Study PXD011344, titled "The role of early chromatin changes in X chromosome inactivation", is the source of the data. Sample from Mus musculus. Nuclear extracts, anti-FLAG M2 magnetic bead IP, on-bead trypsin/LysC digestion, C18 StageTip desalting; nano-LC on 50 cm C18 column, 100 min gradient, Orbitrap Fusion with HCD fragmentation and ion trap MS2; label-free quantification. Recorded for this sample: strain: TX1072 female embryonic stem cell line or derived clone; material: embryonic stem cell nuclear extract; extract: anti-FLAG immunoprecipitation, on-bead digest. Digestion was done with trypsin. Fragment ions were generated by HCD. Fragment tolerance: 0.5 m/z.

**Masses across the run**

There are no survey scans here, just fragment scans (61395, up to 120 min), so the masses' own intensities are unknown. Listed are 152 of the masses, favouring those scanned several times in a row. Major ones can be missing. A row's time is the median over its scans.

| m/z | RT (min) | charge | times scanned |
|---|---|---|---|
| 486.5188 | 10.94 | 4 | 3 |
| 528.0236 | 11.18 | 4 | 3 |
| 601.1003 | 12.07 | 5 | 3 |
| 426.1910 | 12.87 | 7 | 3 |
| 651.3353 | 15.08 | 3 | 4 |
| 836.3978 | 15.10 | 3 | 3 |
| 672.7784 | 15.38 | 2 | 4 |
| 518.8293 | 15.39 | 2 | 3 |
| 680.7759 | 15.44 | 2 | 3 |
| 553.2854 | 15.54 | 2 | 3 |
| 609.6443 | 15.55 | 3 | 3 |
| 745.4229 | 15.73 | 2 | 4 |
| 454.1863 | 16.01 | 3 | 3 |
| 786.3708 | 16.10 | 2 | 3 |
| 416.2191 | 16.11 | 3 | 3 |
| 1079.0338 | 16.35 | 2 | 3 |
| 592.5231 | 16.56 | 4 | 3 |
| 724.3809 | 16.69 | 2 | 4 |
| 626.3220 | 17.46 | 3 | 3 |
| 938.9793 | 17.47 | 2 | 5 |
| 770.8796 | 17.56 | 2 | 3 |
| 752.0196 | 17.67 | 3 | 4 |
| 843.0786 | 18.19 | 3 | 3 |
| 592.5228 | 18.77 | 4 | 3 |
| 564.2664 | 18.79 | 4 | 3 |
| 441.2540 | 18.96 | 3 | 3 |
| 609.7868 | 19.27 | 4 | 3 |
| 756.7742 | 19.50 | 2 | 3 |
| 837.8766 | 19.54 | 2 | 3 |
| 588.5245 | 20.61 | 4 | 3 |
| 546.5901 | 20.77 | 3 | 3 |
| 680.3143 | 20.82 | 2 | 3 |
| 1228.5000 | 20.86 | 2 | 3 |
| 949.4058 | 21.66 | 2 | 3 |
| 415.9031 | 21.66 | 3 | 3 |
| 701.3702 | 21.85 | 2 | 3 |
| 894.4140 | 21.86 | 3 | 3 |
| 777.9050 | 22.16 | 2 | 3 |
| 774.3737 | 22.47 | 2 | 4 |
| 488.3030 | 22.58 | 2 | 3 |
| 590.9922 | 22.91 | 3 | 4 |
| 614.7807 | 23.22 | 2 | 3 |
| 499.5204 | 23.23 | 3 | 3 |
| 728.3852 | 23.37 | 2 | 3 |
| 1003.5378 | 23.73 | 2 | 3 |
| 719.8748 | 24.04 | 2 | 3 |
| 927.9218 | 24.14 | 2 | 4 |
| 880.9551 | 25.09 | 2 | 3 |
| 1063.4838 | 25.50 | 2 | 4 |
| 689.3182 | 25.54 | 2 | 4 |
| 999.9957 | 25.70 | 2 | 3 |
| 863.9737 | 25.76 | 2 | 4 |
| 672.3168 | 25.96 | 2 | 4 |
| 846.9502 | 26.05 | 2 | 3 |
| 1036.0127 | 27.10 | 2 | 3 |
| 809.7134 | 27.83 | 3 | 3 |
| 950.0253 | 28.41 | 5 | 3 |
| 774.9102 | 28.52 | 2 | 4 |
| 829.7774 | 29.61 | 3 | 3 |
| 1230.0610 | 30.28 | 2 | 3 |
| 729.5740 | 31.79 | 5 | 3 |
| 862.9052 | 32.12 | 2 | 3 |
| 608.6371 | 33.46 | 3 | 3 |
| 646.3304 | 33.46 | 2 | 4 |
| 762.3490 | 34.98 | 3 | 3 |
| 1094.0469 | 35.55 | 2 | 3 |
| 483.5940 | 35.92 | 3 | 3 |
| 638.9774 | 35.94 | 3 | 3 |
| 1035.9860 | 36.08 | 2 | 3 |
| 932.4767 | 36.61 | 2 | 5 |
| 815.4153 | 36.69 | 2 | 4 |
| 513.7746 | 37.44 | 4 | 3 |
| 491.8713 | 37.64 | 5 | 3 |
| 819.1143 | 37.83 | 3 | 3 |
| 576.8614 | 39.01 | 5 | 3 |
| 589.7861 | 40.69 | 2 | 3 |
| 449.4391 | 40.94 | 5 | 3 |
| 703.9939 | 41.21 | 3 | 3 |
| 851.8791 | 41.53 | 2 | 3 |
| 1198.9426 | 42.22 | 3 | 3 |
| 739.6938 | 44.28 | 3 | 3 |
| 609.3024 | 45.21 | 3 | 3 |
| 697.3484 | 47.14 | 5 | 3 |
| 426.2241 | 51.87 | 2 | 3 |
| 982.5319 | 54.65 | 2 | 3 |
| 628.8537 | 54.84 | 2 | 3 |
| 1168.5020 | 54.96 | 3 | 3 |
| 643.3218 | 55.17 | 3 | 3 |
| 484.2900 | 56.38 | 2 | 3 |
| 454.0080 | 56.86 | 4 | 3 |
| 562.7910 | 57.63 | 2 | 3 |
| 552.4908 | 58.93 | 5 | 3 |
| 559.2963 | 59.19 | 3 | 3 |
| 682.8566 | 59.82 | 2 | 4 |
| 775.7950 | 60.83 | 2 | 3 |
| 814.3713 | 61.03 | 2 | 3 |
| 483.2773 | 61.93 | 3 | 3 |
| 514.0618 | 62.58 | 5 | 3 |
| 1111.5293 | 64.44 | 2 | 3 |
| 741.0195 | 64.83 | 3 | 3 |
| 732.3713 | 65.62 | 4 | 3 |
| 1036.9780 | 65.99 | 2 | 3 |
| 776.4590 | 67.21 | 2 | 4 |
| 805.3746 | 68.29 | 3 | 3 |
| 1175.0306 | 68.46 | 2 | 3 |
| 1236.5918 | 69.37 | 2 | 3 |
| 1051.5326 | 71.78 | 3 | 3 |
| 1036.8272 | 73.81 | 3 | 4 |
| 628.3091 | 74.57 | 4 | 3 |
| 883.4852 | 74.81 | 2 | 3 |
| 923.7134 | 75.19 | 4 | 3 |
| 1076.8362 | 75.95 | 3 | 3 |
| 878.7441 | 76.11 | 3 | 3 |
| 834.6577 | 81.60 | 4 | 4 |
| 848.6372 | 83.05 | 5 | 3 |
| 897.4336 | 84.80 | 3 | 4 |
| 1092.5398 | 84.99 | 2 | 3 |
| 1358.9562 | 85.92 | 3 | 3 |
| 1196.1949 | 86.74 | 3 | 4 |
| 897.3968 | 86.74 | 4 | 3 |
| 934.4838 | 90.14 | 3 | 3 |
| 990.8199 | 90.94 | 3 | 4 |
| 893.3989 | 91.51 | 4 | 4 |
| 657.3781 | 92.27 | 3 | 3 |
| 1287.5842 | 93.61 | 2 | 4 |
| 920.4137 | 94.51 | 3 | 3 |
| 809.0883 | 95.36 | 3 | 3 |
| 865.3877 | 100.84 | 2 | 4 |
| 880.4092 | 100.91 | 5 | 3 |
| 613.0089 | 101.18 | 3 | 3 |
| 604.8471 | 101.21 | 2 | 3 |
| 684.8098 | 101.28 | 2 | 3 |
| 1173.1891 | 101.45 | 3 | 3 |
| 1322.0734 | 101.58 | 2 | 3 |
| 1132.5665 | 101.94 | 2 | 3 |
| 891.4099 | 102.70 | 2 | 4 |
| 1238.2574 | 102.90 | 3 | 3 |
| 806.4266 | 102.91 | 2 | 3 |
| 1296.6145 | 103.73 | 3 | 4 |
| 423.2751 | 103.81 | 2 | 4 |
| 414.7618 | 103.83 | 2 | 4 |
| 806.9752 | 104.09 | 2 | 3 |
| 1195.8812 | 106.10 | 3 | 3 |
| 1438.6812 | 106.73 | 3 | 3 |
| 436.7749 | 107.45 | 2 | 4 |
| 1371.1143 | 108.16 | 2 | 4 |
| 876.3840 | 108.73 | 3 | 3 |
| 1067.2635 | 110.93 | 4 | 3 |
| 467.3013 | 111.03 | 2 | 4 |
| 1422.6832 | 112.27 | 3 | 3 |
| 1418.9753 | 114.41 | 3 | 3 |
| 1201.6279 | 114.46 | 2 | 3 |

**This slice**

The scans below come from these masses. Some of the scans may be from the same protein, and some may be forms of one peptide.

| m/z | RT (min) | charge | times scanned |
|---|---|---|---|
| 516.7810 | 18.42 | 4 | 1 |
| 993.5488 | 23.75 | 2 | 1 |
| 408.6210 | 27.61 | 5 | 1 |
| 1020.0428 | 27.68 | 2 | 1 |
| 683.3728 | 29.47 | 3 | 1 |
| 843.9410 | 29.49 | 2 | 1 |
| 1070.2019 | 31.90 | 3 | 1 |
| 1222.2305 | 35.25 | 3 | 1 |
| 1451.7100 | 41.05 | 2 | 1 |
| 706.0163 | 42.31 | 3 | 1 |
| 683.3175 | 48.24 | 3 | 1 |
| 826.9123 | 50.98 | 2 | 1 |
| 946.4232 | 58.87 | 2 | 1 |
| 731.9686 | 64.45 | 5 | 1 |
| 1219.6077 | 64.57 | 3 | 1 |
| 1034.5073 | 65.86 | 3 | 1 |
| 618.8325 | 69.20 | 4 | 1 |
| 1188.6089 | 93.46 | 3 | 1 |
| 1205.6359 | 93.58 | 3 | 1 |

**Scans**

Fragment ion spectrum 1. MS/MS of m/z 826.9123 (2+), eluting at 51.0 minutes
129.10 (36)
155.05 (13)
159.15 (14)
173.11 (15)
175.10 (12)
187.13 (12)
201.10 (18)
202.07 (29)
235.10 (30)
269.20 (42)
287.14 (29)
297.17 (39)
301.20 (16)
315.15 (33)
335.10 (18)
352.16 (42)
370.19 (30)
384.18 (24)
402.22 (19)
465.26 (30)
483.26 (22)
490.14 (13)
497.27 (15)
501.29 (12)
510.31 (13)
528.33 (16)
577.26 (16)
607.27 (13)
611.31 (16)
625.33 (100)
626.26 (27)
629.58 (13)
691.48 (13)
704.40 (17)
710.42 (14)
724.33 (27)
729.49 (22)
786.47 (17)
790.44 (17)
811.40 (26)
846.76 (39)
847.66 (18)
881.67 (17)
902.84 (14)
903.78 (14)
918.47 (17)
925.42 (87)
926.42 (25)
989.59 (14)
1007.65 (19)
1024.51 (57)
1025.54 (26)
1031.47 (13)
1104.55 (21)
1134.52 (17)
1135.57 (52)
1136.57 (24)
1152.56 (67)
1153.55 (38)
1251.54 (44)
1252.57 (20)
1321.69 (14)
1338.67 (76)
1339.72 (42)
Peptide: GGSISVQVNSVKFDSE - confident
Peak identities: 202.07 b_3, 235.10 y_2, 287.14 a_4, 297.17 b_4-H2O, 315.15 b_4, 384.18 b_5-H2O, 402.22 b_5, 483.26 b_6-H2O, 497.27 y_4, 501.29 b_6, 607.27 y_5-H2O, 611.31 b_7-H2O, 625.33 y_5, 626.26 y_5 M+1, 710.42 b_8-H2O, 724.33 y_6, 811.40 y_7, 925.42 y_8, 926.42 y_8 M+1, 1024.51 y_9, 1025.54 y_9 M+1, 1134.52 y_10-H2O, 1135.57 y_10-NH3, 1136.57 y_10-NH3 M+1, 1152.56 y_10, 1153.55 y_10 M+1, 1251.54 y_11, 1252.57 y_11 M+1, 1338.67 y_12, 1339.72 y_12 M+1

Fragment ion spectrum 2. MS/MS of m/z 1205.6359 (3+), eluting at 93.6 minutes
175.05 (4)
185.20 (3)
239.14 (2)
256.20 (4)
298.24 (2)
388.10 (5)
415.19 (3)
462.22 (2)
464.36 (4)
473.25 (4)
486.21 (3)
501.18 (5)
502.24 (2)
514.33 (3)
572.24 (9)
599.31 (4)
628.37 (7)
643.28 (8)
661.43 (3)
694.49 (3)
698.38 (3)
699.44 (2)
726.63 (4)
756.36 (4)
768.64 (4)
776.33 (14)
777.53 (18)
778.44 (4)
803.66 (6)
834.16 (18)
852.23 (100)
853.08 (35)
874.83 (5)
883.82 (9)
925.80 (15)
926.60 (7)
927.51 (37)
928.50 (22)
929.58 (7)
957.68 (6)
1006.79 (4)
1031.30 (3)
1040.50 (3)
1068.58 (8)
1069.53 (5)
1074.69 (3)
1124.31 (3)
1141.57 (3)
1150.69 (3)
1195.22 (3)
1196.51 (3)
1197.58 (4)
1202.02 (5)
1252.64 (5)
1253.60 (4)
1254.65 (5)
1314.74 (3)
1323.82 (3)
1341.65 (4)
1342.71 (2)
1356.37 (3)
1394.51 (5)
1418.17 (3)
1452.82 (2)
Peptide: VRPVLEGESTPSPGFLVFPPGPAGPSDPPTGLSLSR - fairly confident
Peak identities: 175.05 y_1, 239.14 b_2-NH3, 256.20 b_2, 462.22 y_4, 464.36 y_9²⁺, 694.49 b_6, 777.53 b_15²⁺, 834.16 b_16²⁺, 852.23 y_18²⁺, 883.82 b_17²⁺, 925.80 y_19²⁺, 927.51 y_9, 928.50 y_9 M+1, 1068.58 b_10, 1069.53 b_10 M+1, 1195.22 b_24²⁺, 1252.64 b_12, 1253.60 b_12 M+1

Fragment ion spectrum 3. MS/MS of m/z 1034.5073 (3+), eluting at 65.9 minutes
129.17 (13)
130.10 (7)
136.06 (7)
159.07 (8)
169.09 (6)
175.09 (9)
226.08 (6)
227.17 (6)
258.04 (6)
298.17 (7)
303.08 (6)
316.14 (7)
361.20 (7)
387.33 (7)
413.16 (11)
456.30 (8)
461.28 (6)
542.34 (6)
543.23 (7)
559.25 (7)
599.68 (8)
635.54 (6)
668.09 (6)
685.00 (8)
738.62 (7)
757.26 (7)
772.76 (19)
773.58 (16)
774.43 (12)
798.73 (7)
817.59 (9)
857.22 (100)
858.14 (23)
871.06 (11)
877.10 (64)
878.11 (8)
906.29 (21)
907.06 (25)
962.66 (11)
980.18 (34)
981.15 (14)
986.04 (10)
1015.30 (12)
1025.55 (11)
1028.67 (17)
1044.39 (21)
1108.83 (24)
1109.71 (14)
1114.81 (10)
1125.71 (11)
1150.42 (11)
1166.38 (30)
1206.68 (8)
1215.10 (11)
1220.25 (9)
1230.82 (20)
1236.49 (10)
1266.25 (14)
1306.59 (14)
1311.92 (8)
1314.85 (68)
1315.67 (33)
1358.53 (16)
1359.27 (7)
Peptide: LSDASPAEDEQFVPAPLNVAETSSSVRER - confident
Peak identities: 175.09 y_1, 298.17 b_3-H2O, 316.14 b_3, 387.33 b_4, 456.30 b_5-H2O, 461.28 y_8²⁺, 542.34 y_4-NH3, 543.23 a_6, 559.25 y_4, 668.09 y_12²⁺, 772.76 y_14²⁺, 857.22 y_16²⁺, 877.10 y_24³⁺, 980.18 y_18²⁺, 1015.30 b_10, 1028.67 precursor-H2O³⁺, 1044.39 y_19²⁺, 1108.83 y_20²⁺, 1166.38 y_21²⁺, 1230.82 y_22²⁺, 1266.25 y_23²⁺, 1314.85 y_24²⁺, 1358.53 y_25²⁺

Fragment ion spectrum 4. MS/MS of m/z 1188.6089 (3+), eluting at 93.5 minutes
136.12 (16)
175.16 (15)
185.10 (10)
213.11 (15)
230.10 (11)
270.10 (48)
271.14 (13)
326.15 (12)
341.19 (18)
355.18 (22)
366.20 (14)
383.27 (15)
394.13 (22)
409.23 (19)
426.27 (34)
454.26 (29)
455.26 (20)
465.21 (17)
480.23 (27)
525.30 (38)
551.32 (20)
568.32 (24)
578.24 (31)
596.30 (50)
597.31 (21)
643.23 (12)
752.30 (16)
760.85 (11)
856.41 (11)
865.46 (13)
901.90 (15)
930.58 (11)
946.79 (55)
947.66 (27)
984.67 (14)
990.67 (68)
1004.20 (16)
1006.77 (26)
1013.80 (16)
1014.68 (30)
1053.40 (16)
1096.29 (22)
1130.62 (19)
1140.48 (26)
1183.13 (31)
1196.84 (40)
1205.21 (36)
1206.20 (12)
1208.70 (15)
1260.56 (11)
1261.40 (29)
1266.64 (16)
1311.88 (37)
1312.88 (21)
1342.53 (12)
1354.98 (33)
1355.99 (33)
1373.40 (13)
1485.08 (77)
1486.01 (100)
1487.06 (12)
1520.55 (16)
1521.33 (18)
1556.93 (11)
Peptide: GPDLAAAPYSTQNSSVLPLYENTFQELQVVRR - fairly confident
Peak identities: 136.12 immonium Y, 175.16 y_1, 270.10 b_3, 355.18 a_4, 383.27 b_4, 454.26 b_5, 525.30 b_6, 568.32 a_7, 578.24 b_7-H2O, 596.30 b_7, 597.31 b_7 M+1, 856.41 b_9, 946.79 y_15²⁺, 990.67 y_25³⁺, 1014.68 b_20-H2O²⁺, 1096.29 y_18²⁺, 1196.84 y_20²⁺, 1354.98 y_23²⁺, 1485.08 y_25²⁺, 1520.55 y_26²⁺

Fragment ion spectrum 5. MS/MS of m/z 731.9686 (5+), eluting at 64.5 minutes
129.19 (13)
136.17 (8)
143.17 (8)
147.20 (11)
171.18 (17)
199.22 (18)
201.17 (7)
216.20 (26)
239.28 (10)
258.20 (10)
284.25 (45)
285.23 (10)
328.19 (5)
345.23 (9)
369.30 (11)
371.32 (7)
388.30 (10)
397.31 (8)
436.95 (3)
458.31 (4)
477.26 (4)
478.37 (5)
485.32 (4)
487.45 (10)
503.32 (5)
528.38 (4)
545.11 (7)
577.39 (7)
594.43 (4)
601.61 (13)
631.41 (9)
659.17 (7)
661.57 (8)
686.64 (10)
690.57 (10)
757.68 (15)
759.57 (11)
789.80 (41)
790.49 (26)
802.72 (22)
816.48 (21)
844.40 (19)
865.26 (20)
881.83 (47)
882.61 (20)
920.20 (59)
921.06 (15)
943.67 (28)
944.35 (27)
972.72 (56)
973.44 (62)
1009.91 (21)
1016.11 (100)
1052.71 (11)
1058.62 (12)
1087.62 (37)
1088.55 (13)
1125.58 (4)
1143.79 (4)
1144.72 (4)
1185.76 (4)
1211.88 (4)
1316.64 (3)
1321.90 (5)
Peptide: LGLLSQESADGYSHLREAPADEDIDTLKQDLQK - confident
Peak identities: 129.19 y_1-H2O, 136.17 immonium Y, 143.17 a_2, 147.20 y_1, 171.18 b_2, 258.20 y_2-NH3, 284.25 b_3, 369.30 a_4, 388.30 y_3, 397.31 b_4, 436.95 y_7²⁺, 485.32 y_4-H2O, 487.45 y_8²⁺, 503.32 y_4, 545.11 y_9²⁺, 594.43 b_6-H2O, 601.61 y_10²⁺, 631.41 y_5, 659.17 y_11²⁺, 759.57 y_6, 816.48 y_14²⁺, 865.26 y_15²⁺, 881.83 y_23³⁺, 920.20 b_17-H2O²⁺ or y_24³⁺, 943.67 y_25³⁺, 972.72 y_26³⁺, 973.44 y_8, 1087.62 y_29³⁺, 1211.88 y_21²⁺, 1316.64 y_11, 1321.90 y_23²⁺

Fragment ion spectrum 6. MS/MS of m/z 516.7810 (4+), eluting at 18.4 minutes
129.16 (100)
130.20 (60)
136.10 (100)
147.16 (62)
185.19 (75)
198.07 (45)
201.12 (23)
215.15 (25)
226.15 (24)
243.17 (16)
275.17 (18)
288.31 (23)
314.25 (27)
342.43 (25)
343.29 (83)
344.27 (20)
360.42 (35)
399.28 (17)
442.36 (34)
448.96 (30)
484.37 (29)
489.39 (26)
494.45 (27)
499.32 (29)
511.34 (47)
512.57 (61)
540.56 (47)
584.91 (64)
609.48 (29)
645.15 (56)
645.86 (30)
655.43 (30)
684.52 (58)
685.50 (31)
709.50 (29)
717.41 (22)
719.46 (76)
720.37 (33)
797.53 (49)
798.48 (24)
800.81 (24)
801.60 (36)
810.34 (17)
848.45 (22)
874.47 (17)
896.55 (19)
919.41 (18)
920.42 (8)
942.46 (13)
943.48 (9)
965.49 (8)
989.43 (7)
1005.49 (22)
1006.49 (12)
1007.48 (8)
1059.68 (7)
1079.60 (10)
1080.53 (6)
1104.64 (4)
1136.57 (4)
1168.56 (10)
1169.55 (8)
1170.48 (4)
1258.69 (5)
Peptide: MM(+15.99)GKPQTSGAYVLNKVPVK - fairly confident; M(+15.99)MGKPQTSGAYVLNKVPVK - doubtful
The site of the modification is ambiguous.
Peak identities for the leading candidate: 129.16 y_1-H2O, 136.10 immonium Y, 147.16 y_1, 343.29 y_3, 399.28 y_7²⁺, 442.36 y_4, 448.96 y_8²⁺, 494.45 b_10-H2O²⁺, 512.57 precursor-H2O⁴⁺, 584.91 b_11²⁺, 645.15 y_18³⁺, 684.52 y_6, 685.50 y_6 M+1, 797.53 y_7, 798.48 y_7 M+1, 800.81 y_15²⁺, 896.55 y_8, 1005.49 b_10, 1006.49 b_10 M+1, 1059.68 y_9, 1168.56 b_11, 1169.55 b_11 M+1

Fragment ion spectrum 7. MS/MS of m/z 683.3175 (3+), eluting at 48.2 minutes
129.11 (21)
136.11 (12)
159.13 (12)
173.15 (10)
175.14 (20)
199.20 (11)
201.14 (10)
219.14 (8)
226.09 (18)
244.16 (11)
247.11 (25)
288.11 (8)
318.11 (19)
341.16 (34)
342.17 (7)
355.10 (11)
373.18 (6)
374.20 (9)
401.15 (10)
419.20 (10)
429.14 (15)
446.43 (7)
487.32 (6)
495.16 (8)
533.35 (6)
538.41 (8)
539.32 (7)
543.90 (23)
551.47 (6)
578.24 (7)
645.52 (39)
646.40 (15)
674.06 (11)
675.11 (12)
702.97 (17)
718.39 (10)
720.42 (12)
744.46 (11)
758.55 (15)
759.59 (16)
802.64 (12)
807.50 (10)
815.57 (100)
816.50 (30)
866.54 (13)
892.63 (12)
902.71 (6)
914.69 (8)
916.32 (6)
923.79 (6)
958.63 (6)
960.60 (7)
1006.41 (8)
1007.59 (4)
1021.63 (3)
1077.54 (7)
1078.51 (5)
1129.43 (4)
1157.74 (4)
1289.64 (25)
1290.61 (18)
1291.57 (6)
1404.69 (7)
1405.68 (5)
Peptide: MDATPQDPDADFQELAKR - confident
Peak identities: 175.14 y_1, 219.14 a_2, 244.16 y_4²⁺, 247.11 b_2, 318.11 b_3, 374.20 y_3, 401.15 b_4-H2O, 419.20 b_4, 446.43 y_7²⁺, 487.32 y_4, 543.90 y_14³⁺, 645.52 y_11²⁺, 702.97 y_12²⁺, 744.46 y_6, 815.57 y_14²⁺, 892.63 y_16-H2O²⁺, 1006.41 y_8, 1007.59 y_8 M+1, 1077.54 y_9, 1078.51 y_9 M+1, 1289.64 y_11, 1290.61 y_11 M+1, 1404.69 y_12, 1405.68 y_12 M+1

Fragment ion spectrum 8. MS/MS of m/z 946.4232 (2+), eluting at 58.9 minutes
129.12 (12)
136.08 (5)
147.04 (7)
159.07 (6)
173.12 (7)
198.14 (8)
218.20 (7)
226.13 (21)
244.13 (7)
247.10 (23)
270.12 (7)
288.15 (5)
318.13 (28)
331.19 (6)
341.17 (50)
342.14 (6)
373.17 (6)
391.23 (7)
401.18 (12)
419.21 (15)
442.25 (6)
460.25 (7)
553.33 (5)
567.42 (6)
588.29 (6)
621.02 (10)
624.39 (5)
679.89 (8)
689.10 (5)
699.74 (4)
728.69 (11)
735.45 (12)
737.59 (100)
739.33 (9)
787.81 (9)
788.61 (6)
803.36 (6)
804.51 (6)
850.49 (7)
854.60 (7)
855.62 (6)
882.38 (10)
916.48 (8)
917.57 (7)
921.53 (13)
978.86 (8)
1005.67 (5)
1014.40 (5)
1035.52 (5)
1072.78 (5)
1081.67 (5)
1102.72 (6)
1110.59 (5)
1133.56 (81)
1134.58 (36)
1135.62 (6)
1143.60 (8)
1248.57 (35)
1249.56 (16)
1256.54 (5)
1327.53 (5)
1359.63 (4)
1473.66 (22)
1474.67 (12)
Relative to scan 7, the neutral mass is about 156.10 Da lighter. Recurring here: that scan's b_2, b_3 and b_4. Moved by the same mass: scan 7's y_3 to 218.20 (y_2 here), y_4 to 331.19 (y_3 here), y_6 to 588.29 (y_5 here), y_8 to 850.49 (y_7 here), y_9 to 921.53 (y_8 here).
Peptide: MDATPQDPDADFQELAK - confident
Peak identities: 129.12 y_1-H2O, 147.04 y_1, 218.20 y_2, 247.10 b_2, 318.13 b_3, 331.19 y_3, 391.23 a_4, 401.18 b_4-H2O, 419.21 b_4, 442.25 y_4-H2O, 460.25 y_4, 567.42 y_10²⁺, 588.29 y_5, 735.45 y_6, 737.59 y_13²⁺, 787.81 y_14²⁺, 850.49 y_7, 921.53 y_8, 1014.40 a_10, 1133.56 y_10, 1134.58 y_10 M+1, 1248.57 y_11, 1249.56 y_11 M+1, 1359.63 y_12-NH3, 1473.66 y_13, 1474.67 y_13 M+1

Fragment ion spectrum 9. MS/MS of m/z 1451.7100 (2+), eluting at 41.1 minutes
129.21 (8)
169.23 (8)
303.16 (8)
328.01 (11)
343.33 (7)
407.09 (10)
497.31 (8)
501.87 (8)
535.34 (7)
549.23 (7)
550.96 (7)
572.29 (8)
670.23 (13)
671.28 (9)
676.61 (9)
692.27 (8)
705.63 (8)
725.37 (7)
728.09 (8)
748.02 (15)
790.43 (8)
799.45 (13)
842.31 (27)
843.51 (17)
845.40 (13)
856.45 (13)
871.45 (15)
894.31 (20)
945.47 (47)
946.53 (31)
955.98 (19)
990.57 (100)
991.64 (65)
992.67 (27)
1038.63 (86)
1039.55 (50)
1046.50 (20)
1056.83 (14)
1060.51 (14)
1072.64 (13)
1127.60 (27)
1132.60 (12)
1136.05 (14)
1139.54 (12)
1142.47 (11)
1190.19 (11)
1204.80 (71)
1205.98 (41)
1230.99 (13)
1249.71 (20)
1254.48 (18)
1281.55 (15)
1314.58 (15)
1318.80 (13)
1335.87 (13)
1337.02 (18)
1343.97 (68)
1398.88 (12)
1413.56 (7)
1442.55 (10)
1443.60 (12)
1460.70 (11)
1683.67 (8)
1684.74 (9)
Peptide: SEPVKEEGSELEQPFAQATSSVGPDRK - confident
Peak identities: 129.21 y_1-H2O, 303.16 y_2, 497.31 y_4-H2O, 572.29 y_5, 670.23 b_6, 799.45 b_7, 845.40 y_8, 856.45 b_8, 1072.64 b_10, 1127.60 y_11-H2O, 1314.58 b_12, 1343.97 y_25²⁺, 1460.70 y_14

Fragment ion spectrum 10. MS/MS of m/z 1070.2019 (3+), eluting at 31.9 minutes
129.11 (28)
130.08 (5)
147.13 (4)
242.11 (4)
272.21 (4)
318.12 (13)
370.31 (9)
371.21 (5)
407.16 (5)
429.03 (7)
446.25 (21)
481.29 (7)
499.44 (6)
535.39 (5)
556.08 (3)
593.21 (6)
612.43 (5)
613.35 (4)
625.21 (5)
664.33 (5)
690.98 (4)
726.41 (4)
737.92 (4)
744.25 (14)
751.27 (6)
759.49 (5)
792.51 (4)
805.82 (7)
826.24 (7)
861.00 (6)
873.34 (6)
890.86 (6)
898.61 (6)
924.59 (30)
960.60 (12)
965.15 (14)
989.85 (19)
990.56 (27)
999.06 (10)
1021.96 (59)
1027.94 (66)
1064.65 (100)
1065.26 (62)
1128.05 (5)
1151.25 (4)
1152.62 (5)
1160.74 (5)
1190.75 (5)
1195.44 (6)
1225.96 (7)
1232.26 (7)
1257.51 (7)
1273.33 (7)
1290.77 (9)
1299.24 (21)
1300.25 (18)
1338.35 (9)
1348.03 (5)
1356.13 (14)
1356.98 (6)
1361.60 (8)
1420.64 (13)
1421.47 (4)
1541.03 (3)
Peptide: unknown

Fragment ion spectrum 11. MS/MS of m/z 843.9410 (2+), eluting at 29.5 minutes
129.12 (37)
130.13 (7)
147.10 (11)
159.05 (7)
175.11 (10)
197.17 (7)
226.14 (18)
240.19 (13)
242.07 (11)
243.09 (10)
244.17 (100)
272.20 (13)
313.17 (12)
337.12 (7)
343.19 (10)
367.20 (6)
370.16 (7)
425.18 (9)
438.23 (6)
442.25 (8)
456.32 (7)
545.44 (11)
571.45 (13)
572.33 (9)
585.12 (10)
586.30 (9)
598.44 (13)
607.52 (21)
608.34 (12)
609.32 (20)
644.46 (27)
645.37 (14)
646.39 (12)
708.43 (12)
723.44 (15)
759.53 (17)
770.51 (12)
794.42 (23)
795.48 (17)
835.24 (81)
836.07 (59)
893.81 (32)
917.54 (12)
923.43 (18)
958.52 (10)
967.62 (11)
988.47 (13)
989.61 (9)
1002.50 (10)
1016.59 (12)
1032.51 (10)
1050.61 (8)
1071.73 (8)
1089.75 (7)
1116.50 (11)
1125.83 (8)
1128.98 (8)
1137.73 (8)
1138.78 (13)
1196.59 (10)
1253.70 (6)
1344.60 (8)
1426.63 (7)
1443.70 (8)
Peptide: QLAEEKAAVSDAMVPK - confident
Peak identities: 129.12 y_1-H2O, 147.10 y_1, 226.14 y_2-H2O, 242.07 b_2, 244.17 y_2, 313.17 b_3, 343.19 y_3, 425.18 b_4-NH3, 442.25 b_4, 456.32 y_4-H2O, 545.44 y_5, 571.45 b_5, 607.52 b_12²⁺, 723.44 y_14²⁺, 770.51 b_7, 835.24 precursor-H2O²⁺, 917.54 y_9, 923.43 b_9-NH3, 988.47 y_10, 989.61 y_10 M+1, 1116.50 y_11, 1196.59 b_12-NH3, 1344.60 b_13, 1426.63 b_14-NH3, 1443.70 b_14

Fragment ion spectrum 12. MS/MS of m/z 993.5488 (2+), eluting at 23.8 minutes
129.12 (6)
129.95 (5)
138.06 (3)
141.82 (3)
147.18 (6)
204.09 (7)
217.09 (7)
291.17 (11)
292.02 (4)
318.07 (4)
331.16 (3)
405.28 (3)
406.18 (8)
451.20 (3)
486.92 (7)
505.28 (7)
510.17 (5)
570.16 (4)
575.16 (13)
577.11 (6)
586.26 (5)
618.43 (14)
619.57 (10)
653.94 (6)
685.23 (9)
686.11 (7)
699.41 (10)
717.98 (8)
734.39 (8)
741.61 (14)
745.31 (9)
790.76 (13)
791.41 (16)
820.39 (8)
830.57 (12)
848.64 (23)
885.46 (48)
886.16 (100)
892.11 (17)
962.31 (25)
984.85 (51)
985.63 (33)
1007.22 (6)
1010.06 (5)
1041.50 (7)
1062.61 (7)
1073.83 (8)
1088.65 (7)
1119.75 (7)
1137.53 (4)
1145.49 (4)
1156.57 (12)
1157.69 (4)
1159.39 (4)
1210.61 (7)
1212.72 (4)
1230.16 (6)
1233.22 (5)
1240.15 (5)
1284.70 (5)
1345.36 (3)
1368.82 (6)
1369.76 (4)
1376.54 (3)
Peptide: TDSRDKPLKDVIIVDSGK - confident
Peak identities: 129.12 y_1-H2O, 147.18 y_1, 204.09 y_2, 217.09 b_2, 291.17 y_3, 406.18 y_4, 505.28 y_5, 575.16 b_5, 618.43 y_6, 685.23 b_6-H2O or b_12²⁺, 741.61 b_13²⁺, 830.57 y_8, 848.64 b_15²⁺, 885.46 y_16²⁺ or a_8, 892.11 b_16²⁺, 984.85 precursor-H2O²⁺, 1041.50 b_9, 1073.83 y_10, 1156.57 b_10, 1157.69 b_10 M+1, 1368.82 b_12, 1369.76 b_12 M+1

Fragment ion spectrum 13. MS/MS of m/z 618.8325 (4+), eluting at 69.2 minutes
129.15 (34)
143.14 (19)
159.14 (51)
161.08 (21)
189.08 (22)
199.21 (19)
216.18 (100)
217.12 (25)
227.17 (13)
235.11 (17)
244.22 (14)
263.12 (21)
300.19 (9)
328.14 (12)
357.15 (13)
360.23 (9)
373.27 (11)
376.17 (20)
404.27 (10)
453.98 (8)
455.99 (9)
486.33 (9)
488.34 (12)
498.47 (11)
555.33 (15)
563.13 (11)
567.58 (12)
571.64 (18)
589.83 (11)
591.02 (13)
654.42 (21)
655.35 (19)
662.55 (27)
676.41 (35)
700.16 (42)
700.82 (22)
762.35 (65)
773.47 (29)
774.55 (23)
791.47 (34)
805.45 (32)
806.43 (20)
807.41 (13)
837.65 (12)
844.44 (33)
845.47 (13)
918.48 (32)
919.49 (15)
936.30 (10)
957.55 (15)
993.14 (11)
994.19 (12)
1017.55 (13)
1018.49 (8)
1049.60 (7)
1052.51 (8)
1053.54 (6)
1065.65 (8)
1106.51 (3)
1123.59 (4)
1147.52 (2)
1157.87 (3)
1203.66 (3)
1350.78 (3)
Peptide: TSWLDGKHVVFGKVLEGMDVVR - confident
Peak identities: 159.14 immonium W, 161.08 a_2, 189.08 b_2, 357.15 b_3-H2O, 373.27 y_3, 486.33 b_13³⁺, 488.34 y_4 or b_4, 662.55 y_18³⁺ or b_18³⁺, 676.41 y_6, 700.16 y_19³⁺, 762.35 y_20³⁺, 791.47 y_21³⁺, 805.45 y_7, 806.43 y_7 M+1, 918.48 y_8, 919.49 y_8 M+1, 993.14 y_18²⁺ or b_18²⁺, 1017.55 y_9, 1018.49 y_9 M+1, 1049.60 y_19²⁺, 1106.51 b_10-NH3, 1123.59 b_10

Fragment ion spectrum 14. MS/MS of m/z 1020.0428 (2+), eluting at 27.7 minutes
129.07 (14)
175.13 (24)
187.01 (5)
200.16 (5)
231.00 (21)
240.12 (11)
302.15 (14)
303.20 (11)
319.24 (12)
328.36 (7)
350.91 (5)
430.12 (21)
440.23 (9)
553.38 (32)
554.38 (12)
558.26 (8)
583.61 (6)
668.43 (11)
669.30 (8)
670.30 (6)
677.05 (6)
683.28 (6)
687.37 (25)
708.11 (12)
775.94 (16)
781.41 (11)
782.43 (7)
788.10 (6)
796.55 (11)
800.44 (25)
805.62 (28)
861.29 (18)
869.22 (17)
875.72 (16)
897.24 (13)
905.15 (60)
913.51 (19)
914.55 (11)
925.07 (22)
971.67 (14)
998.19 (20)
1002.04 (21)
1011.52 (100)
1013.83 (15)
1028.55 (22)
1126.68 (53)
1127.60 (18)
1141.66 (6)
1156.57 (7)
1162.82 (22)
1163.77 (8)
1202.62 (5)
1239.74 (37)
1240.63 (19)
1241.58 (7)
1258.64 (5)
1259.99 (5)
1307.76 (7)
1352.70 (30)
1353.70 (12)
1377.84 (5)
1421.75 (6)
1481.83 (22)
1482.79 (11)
Peptide: TEAQKELLDTELDLHKR - confident
Peak identities: 175.13 y_1, 231.00 b_2, 302.15 b_3, 303.20 y_2, 430.12 b_4, 440.23 y_3, 553.38 y_4, 554.38 y_4 M+1, 558.26 b_5, 668.43 y_5, 677.05 y_11²⁺, 687.37 b_6, 781.41 y_6, 796.55 y_13-H2O²⁺, 800.44 b_7, 805.62 y_13²⁺, 905.15 y_15²⁺, 913.51 b_8, 914.55 b_8 M+1, 1028.55 b_9, 1126.68 y_9, 1127.60 y_9 M+1, 1239.74 y_10, 1258.64 b_11, 1352.70 y_11, 1481.83 y_12, 1482.79 y_12 M+1

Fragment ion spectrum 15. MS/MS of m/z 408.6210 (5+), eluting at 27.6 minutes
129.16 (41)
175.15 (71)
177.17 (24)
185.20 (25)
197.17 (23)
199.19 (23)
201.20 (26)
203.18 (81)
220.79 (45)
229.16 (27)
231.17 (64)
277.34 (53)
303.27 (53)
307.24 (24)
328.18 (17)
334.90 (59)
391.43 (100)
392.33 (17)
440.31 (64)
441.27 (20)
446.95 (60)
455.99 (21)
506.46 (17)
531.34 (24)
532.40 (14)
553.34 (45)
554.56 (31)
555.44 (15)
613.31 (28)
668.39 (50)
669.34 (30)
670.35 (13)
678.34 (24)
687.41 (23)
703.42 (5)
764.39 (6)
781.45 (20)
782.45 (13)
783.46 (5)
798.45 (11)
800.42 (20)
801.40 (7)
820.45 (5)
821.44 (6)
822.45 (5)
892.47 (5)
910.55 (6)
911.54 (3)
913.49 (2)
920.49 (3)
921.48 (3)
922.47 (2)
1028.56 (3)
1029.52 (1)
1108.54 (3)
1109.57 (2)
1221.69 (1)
The same neutral mass as scan 14, in a different charge state and at about the same time. Shared peaks include scan 14's b_8, b_9, y_1, y_2, y_3, y_4, y_5 and y_6.
Peptide: TEAQKELLDTELDLHKR - confident
Peak identities: 175.15 y_1, 203.18 a_2, 220.79 y_3²⁺, 231.17 b_2, 277.34 y_4²⁺, 303.27 y_2, 334.90 y_5²⁺, 391.43 y_6²⁺, 440.31 y_3, 441.27 y_3 M+1, 455.99 y_7²⁺, 506.46 y_8²⁺, 553.34 y_4, 668.39 y_5, 687.41 b_6, 764.39 y_6-NH3, 781.45 y_6, 800.42 b_7 or b_14²⁺, 892.47 y_7-H2O, 910.55 y_7, 911.54 y_7 M+1, 913.49 b_8, 1028.56 b_9, 1029.52 b_9 M+1, 1108.54 y_9-H2O, 1109.57 y_9-H2O M+1, 1221.69 y_10-H2O

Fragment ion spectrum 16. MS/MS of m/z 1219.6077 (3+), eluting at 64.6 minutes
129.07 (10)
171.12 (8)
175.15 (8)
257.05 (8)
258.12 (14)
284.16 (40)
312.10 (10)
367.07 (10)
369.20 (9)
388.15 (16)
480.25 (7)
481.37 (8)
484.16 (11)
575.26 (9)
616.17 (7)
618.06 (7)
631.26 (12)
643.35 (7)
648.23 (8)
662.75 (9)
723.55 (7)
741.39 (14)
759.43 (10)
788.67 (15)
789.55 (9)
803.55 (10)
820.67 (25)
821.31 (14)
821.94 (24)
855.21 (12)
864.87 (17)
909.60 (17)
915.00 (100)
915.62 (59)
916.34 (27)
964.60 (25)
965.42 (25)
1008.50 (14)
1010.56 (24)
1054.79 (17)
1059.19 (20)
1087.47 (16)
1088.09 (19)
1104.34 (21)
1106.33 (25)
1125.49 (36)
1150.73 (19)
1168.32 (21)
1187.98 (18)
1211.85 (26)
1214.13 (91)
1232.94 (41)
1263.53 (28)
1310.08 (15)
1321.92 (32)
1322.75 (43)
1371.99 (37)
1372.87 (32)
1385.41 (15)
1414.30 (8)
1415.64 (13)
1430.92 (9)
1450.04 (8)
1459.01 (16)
Peptide: LGLLSQESADGYSHLREAPADEDIDTLKQDLQK picked at isotope +1 - doubtful
Peak identities: 129.07 y_1-H2O, 171.12 b_2, 257.05 y_2-H2O, 258.12 y_2-NH3, 284.16 b_3, 369.20 a_4, 388.15 y_3, 484.16 b_5, 618.06 b_12²⁺, 631.26 y_5, 643.35 b_18³⁺, 741.39 b_7, 759.43 y_6, 864.87 b_16²⁺ or y_15²⁺, 964.60 b_18²⁺, 965.42 y_17²⁺, 1087.47 y_29³⁺, 1106.33 b_21²⁺, 1168.32 y_20²⁺, 1211.85 y_21²⁺, 1321.92 y_23²⁺, 1450.04 y_26-NH3²⁺

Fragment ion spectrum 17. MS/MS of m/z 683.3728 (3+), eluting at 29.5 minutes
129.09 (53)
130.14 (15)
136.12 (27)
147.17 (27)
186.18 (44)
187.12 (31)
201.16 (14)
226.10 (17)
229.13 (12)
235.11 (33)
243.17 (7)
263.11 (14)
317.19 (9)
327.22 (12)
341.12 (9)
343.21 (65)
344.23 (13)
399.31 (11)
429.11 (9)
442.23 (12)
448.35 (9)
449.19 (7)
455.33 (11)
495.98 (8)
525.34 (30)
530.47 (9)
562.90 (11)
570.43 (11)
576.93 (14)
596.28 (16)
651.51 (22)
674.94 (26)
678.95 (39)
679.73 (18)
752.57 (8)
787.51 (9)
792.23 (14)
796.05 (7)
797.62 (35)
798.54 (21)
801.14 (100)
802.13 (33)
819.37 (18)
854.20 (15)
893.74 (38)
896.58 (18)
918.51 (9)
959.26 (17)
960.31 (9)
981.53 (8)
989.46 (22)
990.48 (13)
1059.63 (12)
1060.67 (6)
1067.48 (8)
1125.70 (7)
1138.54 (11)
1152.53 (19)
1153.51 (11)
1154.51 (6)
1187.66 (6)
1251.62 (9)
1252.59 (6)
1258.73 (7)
Compared with scan 6, the neutral mass is about 16.00 Da lighter. The peaks in common include scan 6's y_1, y_3, y_4, y_7, y_7²⁺, y_8, y_9 and y_15²⁺. Moved by the same mass, divided by the ion's charge: that scan's b_10 to 989.46, b_11 to 1152.53, b_11²⁺ to 576.93.
Peptide: MMGKPQTSGAYVLNKVPVK - confident
Peak identities: 129.09 y_1-H2O, 136.12 immonium Y, 147.17 y_1, 229.13 y_2-NH3, 235.11 a_2, 263.11 b_2, 343.21 y_3, 399.31 y_7²⁺, 442.23 y_4, 448.35 b_4, 530.47 y_9²⁺, 570.43 y_5, 576.93 b_11²⁺, 752.57 y_14²⁺, 797.62 y_7, 798.54 y_7 M+1, 801.14 y_15²⁺, 893.74 y_17²⁺, 896.58 y_8, 918.51 b_9, 959.26 y_18²⁺, 989.46 b_10, 990.48 b_10 M+1, 1059.63 y_9, 1060.67 y_9 M+1, 1152.53 b_11, 1153.51 b_11 M+1, 1187.66 y_11, 1251.62 b_12, 1252.59 b_12 M+1

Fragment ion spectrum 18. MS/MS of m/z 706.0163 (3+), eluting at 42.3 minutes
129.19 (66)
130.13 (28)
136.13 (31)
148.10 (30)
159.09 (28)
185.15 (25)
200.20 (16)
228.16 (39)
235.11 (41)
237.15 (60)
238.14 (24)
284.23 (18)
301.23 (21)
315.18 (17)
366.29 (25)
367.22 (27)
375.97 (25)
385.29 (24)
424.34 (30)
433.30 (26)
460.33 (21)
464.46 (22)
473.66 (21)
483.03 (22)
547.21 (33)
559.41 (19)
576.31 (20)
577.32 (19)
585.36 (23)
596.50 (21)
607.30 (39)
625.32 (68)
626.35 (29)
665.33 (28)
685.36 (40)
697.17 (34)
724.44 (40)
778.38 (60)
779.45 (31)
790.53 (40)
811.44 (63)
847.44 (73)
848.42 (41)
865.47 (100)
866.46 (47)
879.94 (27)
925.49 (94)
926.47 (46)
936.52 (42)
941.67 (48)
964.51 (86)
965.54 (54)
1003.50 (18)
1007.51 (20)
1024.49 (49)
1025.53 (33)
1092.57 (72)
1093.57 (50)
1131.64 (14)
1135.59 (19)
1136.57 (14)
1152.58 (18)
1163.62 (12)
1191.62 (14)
Compared with scan 1, the neutral mass is about 463.22 Da heavier. The peaks in common include scan 1's y_2, y_5, y_6, y_7, y_8, y_9 and y_10. Moved by the same mass: that scan's b_3 to 665.33 (b_7 here), b_4 to 778.38 (b_8 here), b_5 to 865.47 (b_9 here), b_6 to 964.51 (b_10 here).
Peptide: GSYRGGSISVQVNSVKFDSE - confident
Peak identities: 136.13 immonium Y, 148.10 y_1, 235.11 y_2, 433.30 b_9²⁺, 483.03 b_10²⁺, 547.21 b_11²⁺, 596.50 b_12²⁺, 625.32 y_5, 665.33 b_7, 697.17 b_14²⁺, 724.44 y_6, 778.38 b_8, 779.45 b_8 M+1, 811.44 y_7, 847.44 b_9-H2O, 848.42 b_9-H2O M+1, 865.47 b_9, 866.46 b_9 M+1, 925.49 y_8, 926.47 y_8 M+1, 941.67 b_18²⁺, 964.51 b_10, 965.54 b_10 M+1, 1007.51 y_9-NH3, 1024.49 y_9, 1025.53 y_9 M+1, 1092.57 b_11, 1093.57 b_11 M+1, 1135.59 y_10-NH3, 1136.57 y_10-NH3 M+1, 1152.58 y_10, 1191.62 b_12

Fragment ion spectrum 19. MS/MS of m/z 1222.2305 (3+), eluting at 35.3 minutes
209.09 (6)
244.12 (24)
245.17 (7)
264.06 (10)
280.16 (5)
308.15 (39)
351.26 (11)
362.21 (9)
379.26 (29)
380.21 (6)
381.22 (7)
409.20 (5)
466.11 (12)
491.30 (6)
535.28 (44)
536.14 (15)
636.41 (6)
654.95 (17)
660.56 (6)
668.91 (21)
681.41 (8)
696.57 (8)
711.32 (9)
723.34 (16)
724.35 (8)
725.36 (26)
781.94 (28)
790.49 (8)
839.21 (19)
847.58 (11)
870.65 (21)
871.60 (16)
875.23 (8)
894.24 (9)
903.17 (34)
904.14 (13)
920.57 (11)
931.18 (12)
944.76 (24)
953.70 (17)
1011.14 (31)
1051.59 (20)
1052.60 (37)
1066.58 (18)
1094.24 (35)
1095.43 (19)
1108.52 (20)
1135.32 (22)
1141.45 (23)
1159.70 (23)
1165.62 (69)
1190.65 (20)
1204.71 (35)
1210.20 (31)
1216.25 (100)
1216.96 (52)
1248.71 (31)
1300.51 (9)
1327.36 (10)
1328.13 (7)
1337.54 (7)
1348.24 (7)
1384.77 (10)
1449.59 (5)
Peptide: LGHASTNQSDTSHLLNQTGGSSGEDCPVFSTPGHPK picked at isotope +1 - fairly confident
Peak identities: 244.12 y_2, 280.16 a_3, 308.15 b_3, 362.21 y_7²⁺ or b_4-NH3, 379.26 b_4, 380.21 b_4 M+1, 381.22 y_3, 466.11 b_5, 535.28 y_5, 536.14 y_5 M+1, 636.41 y_6, 654.95 b_19³⁺, 668.91 b_13²⁺, 681.41 b_7, 723.34 y_7, 724.35 y_7 M+1, 725.36 b_14²⁺, 781.94 b_15²⁺, 839.21 b_16²⁺, 903.17 b_17²⁺, 953.70 b_18²⁺, 1051.59 y_21²⁺, 1066.58 y_10, 1165.62 y_34³⁺, 1190.65 b_24²⁺, 1216.25 precursor-H2O³⁺, 1327.36 y_26²⁺, 1348.24 b_27²⁺, 1384.77 y_27²⁺, 1449.59 b_14

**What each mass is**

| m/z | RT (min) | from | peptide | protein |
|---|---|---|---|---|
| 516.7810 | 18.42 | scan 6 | MM(+15.99)GKPQTSGAYVLNKVPVK (site uncertain) | Rbm27 |
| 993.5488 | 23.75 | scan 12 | TDSRDKPLKDVIIVDSGK | Ppib |
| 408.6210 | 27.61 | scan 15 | TEAQKELLDTELDLHKR | Rbm27 |
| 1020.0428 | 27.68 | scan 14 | TEAQKELLDTELDLHKR | Rbm27 |
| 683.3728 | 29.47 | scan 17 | MMGKPQTSGAYVLNKVPVK | Rbm27 |
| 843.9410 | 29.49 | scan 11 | QLAEEKAAVSDAMVPK | Rai14 |
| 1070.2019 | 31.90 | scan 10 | unknown | - |
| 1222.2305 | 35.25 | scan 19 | LGHASTNQSDTSHLLNQTGGSSGEDCPVFSTPGHPK picked at isotope +1 | Rbm27 |
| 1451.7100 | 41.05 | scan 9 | SEPVKEEGSELEQPFAQATSSVGPDRK | Safb (or a close relative) |
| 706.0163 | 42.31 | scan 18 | GSYRGGSISVQVNSVKFDSE | Nolc1 |
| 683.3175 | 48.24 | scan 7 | MDATPQDPDADFQELAKR | RIKEN cDNA 2900026A02 gene (A0A1B0GR85) |
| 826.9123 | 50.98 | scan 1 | GGSISVQVNSVKFDSE | Nolc1 |
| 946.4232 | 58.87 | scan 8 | MDATPQDPDADFQELAK | RIKEN cDNA 2900026A02 gene (A0A1B0GR85) |
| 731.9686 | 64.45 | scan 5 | LGLLSQESADGYSHLREAPADEDIDTLKQDLQK | Rai14 |
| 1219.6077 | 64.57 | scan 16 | LGLLSQESADGYSHLREAPADEDIDTLKQDLQK picked at isotope +1 (only a guess) | Rai14, if the peptide is right |
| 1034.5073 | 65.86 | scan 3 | LSDASPAEDEQFVPAPLNVAETSSSVRER | Ktn1 |
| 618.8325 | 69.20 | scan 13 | TSWLDGKHVVFGKVLEGMDVVR | Ppib |
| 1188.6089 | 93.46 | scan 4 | GPDLAAAPYSTQNSSVLPLYENTFQELQVVRR | Itprid2 |
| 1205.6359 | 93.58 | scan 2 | VRPVLEGESTPSPGFLVFPPGPAGPSDPPTGLSLSR | Kifc1 |

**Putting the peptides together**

- Scans 1 and 18: 2 peptides of Nucleolar and coiled-body phosphoprotein 1 (Nolc1, E9Q5C9). These scans cover residues 683-702 of its 702 residues.
- Scans 5 and 11: 2 peptides of Ankycorbin (Rai14, Q9EP71). These scans cover residues 509-541 and 770-785 of its 979 residues. Scan 16 may belong here too.
- Scans 6, 14, 15, 17 and 19: 3 peptides of RNA-binding protein 27 (Rbm27, Q5SFM8). These scans cover residues 731-749, 752-787 and 897-913 of its 1060 residues.
- Scans 7 and 8: 2 peptides of RIKEN cDNA 2900026A02 gene (2900026A02Rik, A0A1B0GR85). These scans cover residues 334-351 of its 1767 residues.
- Scans 12 and 13: 2 peptides of Peptidyl-prolyl cis-trans isomerase B (Ppib, P24369). These scans cover residues 159-180 and 187-204 of its 216 residues.